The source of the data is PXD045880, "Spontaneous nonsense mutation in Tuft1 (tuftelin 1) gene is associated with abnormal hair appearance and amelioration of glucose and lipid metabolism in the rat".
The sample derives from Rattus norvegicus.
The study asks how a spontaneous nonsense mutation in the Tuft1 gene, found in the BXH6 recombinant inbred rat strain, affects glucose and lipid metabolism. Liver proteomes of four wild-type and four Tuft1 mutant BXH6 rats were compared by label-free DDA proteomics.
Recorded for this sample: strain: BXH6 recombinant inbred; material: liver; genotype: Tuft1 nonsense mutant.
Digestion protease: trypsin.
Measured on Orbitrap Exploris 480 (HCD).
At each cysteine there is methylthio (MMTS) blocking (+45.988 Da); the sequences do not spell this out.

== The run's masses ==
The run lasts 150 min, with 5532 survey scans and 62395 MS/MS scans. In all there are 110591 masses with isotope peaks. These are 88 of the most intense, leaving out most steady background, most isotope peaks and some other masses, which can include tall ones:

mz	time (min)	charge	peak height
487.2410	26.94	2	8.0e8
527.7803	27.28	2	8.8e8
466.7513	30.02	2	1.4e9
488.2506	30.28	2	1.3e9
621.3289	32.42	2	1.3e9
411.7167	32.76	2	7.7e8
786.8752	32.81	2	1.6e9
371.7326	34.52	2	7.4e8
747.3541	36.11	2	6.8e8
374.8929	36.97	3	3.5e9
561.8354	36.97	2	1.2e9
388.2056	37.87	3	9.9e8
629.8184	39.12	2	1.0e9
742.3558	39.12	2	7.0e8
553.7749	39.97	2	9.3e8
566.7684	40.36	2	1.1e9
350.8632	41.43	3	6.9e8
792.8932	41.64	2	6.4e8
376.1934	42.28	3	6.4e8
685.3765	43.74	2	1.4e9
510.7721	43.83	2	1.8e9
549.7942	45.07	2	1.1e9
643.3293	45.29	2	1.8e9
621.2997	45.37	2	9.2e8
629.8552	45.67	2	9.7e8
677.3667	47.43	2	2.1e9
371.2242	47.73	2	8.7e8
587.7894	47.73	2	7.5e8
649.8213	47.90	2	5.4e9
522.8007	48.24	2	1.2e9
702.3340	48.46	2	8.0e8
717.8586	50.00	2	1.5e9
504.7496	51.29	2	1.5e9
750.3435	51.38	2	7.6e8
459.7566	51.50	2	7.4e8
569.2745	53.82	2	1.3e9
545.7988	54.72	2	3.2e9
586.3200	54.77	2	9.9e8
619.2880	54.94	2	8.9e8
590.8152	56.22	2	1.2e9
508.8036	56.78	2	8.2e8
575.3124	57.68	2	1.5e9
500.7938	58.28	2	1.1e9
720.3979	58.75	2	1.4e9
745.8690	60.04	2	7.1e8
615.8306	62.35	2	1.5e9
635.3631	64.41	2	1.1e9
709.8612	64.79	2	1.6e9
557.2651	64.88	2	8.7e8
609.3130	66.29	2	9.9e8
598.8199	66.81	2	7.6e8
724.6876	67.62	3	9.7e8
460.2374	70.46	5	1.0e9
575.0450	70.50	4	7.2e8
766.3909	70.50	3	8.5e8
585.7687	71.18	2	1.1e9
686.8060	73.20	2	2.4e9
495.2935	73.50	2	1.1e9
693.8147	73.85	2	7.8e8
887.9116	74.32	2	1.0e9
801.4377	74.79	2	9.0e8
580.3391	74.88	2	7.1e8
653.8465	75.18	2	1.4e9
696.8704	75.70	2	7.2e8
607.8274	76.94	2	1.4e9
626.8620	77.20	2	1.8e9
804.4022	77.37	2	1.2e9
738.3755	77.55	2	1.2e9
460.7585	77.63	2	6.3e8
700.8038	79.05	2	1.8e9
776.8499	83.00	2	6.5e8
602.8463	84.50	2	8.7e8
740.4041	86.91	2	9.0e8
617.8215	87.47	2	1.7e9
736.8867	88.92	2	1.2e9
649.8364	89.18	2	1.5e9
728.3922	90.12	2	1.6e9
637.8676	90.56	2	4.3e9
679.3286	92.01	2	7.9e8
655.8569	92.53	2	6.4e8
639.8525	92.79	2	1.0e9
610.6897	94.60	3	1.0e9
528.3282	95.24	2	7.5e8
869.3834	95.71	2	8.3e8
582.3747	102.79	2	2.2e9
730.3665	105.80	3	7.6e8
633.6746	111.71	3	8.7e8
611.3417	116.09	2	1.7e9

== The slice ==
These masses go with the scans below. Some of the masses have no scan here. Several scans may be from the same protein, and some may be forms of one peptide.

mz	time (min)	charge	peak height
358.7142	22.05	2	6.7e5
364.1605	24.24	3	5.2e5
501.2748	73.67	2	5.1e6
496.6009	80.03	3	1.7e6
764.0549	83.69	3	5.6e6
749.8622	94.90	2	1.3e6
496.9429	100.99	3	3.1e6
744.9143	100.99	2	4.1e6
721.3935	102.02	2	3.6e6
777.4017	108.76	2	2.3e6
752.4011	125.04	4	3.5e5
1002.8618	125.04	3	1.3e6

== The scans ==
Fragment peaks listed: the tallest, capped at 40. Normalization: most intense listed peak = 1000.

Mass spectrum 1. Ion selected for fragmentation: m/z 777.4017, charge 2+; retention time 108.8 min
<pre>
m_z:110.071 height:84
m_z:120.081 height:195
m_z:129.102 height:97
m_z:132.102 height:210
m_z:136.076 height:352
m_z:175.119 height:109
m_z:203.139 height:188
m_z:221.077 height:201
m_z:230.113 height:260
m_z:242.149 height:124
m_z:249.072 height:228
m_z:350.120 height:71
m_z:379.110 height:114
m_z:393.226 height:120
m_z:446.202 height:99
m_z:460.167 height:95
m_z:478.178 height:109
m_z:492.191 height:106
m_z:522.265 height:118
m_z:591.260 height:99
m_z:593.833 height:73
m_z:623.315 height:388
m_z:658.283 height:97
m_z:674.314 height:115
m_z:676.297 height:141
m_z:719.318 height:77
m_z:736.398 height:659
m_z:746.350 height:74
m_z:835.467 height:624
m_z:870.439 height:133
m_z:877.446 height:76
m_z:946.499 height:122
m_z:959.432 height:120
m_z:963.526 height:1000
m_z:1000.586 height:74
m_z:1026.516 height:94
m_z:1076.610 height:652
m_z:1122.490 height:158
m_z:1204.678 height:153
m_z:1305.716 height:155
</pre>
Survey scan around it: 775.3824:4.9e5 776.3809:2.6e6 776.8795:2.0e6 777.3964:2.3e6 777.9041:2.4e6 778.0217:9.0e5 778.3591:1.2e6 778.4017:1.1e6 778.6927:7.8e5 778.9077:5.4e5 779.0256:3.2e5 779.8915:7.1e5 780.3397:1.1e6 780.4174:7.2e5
What it could be:
  VCTQLQVLTEAFR - 0.90
Matched peaks: imm. F (120.081) | y1 (175.119) | a2 (221.077) | int(TQ) (230.113) | int(QL) (242.149) | b2 (249.072) | b3 (350.120) | int(CTQ) (379.110) | y3 (393.226) | b4-H2O (460.167) | b4 (478.178) | int(CTQL) (492.191) | y4 (522.265) | b5 (591.260) | y10-H2O^2 (593.833) | y5 (623.315) | b6 (719.318) | y6 (736.398) | y7 (835.467) | y8-NH3 (946.499) | y8 (963.526) | y9 (1076.610) | y10 (1204.678) | y11 (1305.716)

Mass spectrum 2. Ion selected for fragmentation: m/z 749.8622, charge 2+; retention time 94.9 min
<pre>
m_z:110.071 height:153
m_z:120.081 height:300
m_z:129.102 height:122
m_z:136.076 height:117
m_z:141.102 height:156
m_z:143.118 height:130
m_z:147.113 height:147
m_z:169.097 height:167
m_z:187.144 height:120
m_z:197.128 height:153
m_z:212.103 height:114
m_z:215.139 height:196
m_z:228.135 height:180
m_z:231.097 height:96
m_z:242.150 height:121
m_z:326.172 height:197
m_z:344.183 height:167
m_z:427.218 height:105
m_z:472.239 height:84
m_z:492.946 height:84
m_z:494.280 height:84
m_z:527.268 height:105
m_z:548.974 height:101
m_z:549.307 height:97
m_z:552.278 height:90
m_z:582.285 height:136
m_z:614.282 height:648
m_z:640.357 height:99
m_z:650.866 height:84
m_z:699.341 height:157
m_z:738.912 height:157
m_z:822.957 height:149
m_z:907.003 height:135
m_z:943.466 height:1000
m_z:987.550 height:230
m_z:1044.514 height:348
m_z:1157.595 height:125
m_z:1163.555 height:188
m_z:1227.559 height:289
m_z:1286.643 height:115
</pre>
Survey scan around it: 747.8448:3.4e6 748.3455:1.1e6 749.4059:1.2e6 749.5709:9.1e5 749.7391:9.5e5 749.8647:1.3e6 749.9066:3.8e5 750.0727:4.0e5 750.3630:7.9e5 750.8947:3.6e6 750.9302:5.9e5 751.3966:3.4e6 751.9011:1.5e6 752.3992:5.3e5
What it could be:
  SAIPAM[Oxidation]QLDCFIK - 0.90
Matched peaks: imm. F (120.081) | y1-H2O (129.102) | y1 (147.113) | y10-CH4SO^2 (582.285) | y10^2 (614.282) | b9 (943.466) | y10-CH4SO (1163.555) | y10 (1227.559)

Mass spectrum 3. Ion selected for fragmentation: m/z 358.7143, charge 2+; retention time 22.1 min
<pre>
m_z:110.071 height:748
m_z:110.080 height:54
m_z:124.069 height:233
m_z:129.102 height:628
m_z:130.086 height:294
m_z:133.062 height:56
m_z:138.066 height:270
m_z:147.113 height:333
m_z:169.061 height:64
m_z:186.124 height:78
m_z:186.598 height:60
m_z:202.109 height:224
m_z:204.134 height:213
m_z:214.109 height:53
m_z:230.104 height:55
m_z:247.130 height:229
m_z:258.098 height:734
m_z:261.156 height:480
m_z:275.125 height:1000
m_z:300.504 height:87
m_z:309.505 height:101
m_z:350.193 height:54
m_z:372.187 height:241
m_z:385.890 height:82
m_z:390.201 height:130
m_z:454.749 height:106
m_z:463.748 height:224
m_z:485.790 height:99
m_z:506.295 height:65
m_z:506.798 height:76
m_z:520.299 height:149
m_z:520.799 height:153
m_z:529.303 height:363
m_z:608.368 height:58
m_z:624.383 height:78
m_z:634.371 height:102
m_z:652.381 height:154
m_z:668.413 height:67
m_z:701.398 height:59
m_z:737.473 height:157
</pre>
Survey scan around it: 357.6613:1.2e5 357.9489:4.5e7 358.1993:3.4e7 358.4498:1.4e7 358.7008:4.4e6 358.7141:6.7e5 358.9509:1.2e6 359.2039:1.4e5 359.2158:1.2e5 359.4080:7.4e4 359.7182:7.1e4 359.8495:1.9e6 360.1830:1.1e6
What it could be:
  KGGRGGGK - 0.95
Matched peaks: y1-H2O (129.102) | y1-NH3 (130.086) | y1 (147.113) | b2 (186.124) | y2 (204.134) | y3 (261.156) | precursor-NH3^2 (350.193)

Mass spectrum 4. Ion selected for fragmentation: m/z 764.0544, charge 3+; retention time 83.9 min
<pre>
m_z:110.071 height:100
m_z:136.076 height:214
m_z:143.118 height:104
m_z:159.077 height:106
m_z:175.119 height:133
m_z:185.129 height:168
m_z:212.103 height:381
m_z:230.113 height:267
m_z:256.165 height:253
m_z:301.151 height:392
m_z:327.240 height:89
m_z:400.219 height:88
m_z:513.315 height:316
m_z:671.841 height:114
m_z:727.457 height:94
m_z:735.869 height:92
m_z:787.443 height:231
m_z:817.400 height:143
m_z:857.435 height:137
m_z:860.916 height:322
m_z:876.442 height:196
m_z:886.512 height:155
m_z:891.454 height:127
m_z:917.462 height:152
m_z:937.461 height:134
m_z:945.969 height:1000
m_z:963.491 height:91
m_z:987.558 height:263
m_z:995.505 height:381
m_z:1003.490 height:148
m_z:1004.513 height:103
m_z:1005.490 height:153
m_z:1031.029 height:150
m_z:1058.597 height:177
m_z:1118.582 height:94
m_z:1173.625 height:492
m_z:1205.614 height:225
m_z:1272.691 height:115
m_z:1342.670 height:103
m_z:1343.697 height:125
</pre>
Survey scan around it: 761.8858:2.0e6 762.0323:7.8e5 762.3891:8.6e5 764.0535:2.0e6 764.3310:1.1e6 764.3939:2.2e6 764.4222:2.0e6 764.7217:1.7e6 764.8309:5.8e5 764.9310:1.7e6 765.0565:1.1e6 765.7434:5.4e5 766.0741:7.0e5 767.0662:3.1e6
What it could be:
  ASAAVGLSYGAHSNLCINQIVR - 0.99
Matched peaks: imm. H (110.071) | imm. Y (136.076) | b2 (159.077) | y1 (175.119) | b3-H2O (212.103) | b3 (230.113) | b4 (301.151) | b5 (400.219) | y11^2 (671.841) | y13^2 (735.869) | y14^2 (817.400) | y15^2 (860.916) | y7 (891.454) | y16^2 (917.462) | y17-NH3^2 (937.461) | y17^2 (945.969) | y18^2 (995.505) | y19^2 (1031.029) | y9 (1118.582) | y10 (1205.614) | y11 (1342.670)

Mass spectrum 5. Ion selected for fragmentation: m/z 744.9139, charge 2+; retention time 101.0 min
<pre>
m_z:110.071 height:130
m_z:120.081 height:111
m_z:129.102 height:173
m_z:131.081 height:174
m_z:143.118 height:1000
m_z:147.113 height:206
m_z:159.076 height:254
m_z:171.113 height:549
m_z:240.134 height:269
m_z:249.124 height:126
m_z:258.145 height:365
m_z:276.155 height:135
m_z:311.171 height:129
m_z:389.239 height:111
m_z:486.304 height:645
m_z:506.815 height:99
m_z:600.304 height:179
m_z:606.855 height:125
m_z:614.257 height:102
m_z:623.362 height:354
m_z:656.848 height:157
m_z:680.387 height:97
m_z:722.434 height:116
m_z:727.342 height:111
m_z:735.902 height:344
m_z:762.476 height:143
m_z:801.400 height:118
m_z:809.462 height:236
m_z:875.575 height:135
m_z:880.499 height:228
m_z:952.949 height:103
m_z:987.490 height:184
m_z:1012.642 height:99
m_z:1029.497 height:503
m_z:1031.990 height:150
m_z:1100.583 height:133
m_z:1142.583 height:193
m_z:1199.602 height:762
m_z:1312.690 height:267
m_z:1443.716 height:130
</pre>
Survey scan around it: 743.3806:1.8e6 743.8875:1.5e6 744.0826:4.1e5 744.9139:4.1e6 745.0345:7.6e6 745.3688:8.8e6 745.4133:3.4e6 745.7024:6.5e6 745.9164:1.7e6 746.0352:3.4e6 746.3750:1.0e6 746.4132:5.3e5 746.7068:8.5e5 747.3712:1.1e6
What it could be:
  EFAEHIFLLLEK - 0.99
Matched peaks: imm. H (110.071) | imm. F (120.081) | y1-H2O (129.102) | y1 (147.113) | a2 (249.124) | y2-H2O (258.145) | y2 (276.155) | y3 (389.239) | y8^2 (506.815) | y10^2 (606.855) | b5 (614.257) | y11^2 (680.387) | b6 (727.342) | precursor-H2O^2 (735.902) | y6 (762.476) | b8 (987.490) | b9 (1100.583)

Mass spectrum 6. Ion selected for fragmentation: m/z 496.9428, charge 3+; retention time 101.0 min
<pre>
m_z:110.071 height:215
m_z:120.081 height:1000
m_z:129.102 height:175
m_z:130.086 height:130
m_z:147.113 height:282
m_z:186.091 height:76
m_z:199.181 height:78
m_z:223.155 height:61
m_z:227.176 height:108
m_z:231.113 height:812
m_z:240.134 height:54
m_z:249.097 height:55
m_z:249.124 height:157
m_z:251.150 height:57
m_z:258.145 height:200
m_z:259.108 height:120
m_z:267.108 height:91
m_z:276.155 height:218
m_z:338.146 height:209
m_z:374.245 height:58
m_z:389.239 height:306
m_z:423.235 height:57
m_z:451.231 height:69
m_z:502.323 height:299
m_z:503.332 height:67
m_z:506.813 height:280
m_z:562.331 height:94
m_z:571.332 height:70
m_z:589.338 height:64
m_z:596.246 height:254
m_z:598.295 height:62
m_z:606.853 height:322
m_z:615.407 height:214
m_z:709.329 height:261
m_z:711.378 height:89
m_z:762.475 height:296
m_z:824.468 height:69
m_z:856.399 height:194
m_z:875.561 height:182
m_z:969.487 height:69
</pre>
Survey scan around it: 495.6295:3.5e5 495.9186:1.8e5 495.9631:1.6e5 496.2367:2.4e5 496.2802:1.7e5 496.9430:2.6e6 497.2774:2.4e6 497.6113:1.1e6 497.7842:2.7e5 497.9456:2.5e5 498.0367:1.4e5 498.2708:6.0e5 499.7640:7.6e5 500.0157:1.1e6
The same neutral mass as scan 5, at another charge and at about the same time. Shared peaks include scan 5's y1, y2, y3, y6, y8^2 and y10^2.
What it could be:
  EFAEHIFLLLEK - 0.99
Matched peaks: imm. H (110.071) | imm. F (120.081) | y1-H2O (129.102) | y1-NH3 (130.086) | y1 (147.113) | int(LL-CO) (199.181) | int(HI-CO) (223.155) | int(LL) (227.176) | int(EH-H2O) (249.097) | a2 (249.124) | int(HI) (251.150) | y2-H2O (258.145) | b2-H2O (259.108) | int(EH) (267.108) | y2 (276.155) | int(AEH) (338.146) | int(IFL) (374.245) | y3 (389.239) | int(AEHI) (451.231) | y4 (502.323) | y8^2 (506.813) | y9-H2O^2 (562.331) | y9^2 (571.332) | b5-H2O (596.246) | y10^2 (606.853) | y5 (615.407) | b6-H2O (709.329) | y6 (762.475) | b7-H2O (856.399) | y7 (875.561) | b8-H2O (969.487)

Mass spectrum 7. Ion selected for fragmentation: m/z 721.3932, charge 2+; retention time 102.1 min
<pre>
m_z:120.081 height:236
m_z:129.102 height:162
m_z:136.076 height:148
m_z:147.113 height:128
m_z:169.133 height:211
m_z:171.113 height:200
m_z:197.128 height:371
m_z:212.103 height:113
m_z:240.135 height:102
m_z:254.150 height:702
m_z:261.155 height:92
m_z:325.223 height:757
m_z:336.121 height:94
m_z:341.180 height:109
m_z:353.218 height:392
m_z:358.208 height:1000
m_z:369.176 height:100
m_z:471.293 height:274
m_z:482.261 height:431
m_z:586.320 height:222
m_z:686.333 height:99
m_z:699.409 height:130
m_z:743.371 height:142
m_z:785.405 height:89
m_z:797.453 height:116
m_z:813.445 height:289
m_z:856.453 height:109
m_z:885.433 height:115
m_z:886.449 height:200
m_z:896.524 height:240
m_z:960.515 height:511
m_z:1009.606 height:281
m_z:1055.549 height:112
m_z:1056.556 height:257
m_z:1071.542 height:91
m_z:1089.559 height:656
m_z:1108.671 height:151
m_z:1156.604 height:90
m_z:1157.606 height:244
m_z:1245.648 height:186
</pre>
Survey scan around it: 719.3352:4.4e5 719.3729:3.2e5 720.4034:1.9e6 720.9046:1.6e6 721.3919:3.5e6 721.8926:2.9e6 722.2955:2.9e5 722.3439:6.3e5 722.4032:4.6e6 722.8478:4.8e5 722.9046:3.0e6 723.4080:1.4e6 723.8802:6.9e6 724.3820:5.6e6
What it could be:
  RTLNTLNKDPNR - 0.65
Matched peaks: b5 (586.320) | b6 (699.409) | y6 (743.371) | b7 (813.445) | y7 (856.453) | b9 (1056.556) | y9 (1071.542)

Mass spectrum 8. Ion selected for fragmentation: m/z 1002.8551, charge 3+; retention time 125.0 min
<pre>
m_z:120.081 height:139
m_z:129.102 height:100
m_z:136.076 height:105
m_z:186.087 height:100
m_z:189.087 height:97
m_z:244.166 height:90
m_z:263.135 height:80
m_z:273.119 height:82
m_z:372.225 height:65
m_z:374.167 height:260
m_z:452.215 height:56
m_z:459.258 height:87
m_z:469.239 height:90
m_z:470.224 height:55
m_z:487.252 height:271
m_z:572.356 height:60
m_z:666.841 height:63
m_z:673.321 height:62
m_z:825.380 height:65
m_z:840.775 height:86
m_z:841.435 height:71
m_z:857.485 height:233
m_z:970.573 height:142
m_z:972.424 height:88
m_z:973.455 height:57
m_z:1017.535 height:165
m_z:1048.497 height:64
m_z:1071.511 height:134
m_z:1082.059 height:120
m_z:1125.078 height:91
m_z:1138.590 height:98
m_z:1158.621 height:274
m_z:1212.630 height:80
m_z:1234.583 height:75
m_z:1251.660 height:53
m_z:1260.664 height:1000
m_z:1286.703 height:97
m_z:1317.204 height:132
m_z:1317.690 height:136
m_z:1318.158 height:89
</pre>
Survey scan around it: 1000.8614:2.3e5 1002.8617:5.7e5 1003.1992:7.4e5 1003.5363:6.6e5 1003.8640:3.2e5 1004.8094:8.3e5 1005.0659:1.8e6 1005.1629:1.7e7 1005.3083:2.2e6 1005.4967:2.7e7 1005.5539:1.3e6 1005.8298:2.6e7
What it could be:
  TSGQLPFLEGEIFDSVKPGLSAFVDQPK - 0.90
Matched peaks: imm. F (120.081) | y1-H2O (129.102) | int(GQ) (186.087) | b2 (189.087) | y2 (244.166) | int(SGQ) (273.119) | y3 (372.225) | b4 (374.167) | a5 (459.258) | b5-H2O (469.239) | b5-NH3 (470.224) | b5 (487.252) | int(PFLEGE) (673.321) | y19^2 (1017.535) | y20^2 (1082.059) | y21^2 (1138.590) | y11 (1158.621) | b24-H2O^2 (1251.660) | b24^2 (1260.664) | y12 (1286.703) | y24^2 (1317.204) | b25^2 (1318.158)

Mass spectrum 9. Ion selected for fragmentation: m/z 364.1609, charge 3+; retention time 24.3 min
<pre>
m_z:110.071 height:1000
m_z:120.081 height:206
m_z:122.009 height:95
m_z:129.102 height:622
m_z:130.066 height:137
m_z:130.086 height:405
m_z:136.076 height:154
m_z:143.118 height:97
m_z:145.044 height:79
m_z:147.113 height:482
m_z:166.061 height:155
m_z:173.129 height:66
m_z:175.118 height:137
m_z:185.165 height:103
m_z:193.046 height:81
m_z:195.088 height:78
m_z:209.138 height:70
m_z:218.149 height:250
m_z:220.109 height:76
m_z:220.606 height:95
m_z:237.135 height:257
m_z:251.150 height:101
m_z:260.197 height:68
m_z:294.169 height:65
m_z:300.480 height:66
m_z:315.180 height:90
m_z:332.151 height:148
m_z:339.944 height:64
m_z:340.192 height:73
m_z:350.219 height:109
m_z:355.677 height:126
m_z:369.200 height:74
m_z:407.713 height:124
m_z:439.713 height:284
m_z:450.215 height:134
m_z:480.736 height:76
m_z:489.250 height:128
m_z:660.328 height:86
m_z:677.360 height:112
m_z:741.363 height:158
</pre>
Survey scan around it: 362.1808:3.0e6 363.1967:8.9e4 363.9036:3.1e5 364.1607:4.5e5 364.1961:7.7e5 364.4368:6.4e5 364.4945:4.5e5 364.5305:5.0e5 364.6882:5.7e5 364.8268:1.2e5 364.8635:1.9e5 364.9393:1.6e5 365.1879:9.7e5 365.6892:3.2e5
What it could be:
  ACDEGHITAK - 0.60
Matched peaks: imm. H (110.071) | y1-H2O (129.102) | y1-NH3 (130.086) | y1 (147.113) | a2 (193.046) | y2 (218.149) | y7-H2O^2 (369.200)

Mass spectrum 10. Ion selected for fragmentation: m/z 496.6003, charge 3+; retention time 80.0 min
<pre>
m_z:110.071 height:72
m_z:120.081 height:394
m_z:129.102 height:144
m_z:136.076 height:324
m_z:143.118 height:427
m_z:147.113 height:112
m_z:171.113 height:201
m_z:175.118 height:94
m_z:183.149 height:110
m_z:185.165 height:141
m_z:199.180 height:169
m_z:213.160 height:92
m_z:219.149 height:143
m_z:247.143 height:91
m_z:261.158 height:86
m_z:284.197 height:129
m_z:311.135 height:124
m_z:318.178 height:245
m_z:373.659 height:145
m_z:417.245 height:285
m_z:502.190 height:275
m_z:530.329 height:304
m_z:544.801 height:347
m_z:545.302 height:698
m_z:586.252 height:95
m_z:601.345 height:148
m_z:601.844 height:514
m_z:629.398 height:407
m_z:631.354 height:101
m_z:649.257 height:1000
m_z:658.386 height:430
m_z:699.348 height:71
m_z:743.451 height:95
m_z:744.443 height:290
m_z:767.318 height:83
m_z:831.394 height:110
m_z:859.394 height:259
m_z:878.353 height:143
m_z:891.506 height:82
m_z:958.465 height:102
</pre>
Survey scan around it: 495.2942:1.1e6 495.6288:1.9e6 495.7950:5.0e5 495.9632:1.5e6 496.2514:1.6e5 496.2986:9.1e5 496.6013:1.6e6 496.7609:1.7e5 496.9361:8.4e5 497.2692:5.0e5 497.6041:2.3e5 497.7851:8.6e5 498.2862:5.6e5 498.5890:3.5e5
What it could be:
  DRDDFPIVLVGNK - 0.99
Matched peaks: imm. F (120.081) | y1-H2O (129.102) | y1 (147.113) | y2 (261.158) | y3 (318.178) | b6^2 (373.659) | y4 (417.245) | b4 (502.190) | y5 (530.329) | y6 (629.398) | b5 (649.257) | a7 (831.394) | b7 (859.394) | b8 (958.465)

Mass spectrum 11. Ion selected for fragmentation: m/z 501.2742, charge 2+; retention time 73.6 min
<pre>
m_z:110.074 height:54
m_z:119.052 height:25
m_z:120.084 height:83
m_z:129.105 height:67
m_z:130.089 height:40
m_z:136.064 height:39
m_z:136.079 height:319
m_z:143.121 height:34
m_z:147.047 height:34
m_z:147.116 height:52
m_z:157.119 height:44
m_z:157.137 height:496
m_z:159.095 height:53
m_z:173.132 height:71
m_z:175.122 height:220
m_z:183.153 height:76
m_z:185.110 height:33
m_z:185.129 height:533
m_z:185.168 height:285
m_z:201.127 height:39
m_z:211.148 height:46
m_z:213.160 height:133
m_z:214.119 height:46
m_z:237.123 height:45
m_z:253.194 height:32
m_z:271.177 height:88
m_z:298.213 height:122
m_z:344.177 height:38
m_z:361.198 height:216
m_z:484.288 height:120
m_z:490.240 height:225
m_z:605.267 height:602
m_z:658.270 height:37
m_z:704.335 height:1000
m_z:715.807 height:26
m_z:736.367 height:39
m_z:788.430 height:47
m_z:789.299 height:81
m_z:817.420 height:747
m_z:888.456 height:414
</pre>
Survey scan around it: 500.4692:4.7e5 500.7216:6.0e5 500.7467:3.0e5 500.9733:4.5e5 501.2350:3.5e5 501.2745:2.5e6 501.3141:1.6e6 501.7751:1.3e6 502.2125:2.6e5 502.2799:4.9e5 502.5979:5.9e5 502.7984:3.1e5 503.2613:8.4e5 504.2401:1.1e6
What it could be:
  LAIVDEWR - 0.99
Matched peaks: b2 (185.129) | int(IV) (213.160) | b3 (298.213) | y2 (361.198) | y3 (490.240) | y4 (605.267) | y5 (704.335) | y6 (817.420) | y7 (888.456)

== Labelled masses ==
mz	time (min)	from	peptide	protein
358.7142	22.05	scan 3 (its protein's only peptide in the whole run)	KGGRGGGK	LRRGT00202 (Q6QI07) (rests on one peptide)
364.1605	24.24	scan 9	ACDEGHITAK (uncertain)	Ivd, if the peptide is right
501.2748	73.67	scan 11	LAIVDEWR	Cmas
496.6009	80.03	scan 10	DRDDFPIVLVGNK	Rras
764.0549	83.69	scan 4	ASAAVGLSYGAHSNLCINQIVR	Ivd
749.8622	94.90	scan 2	SAIPAM[Oxidation]QLDCFIK	Pef1
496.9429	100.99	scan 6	EFAEHIFLLLEK	Cmas
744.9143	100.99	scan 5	EFAEHIFLLLEK	Cmas
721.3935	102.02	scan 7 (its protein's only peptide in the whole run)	RTLNTLNKDPNR (uncertain)	Hfm1, if the peptide is right (rests on one peptide)
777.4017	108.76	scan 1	VCTQLQVLTEAFR	Pef1
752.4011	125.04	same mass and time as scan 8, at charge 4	TSGQLPFLEGEIFDSVKPGLSAFVDQPK	Entpd5
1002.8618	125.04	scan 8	TSGQLPFLEGEIFDSVKPGLSAFVDQPK	Entpd5

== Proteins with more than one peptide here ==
- Scans 1 and 2: 2 peptides of Peflin (Pef1, Q641Z8). These scans cover residues 232-257 of its 283 residues.
- Scans 5, 6 and 11: 2 peptides of N-acylneuraminate cytidylyltransferase (Cmas, F7F0E0). These scans cover residues 349-356 and 414-425 of its 432 residues.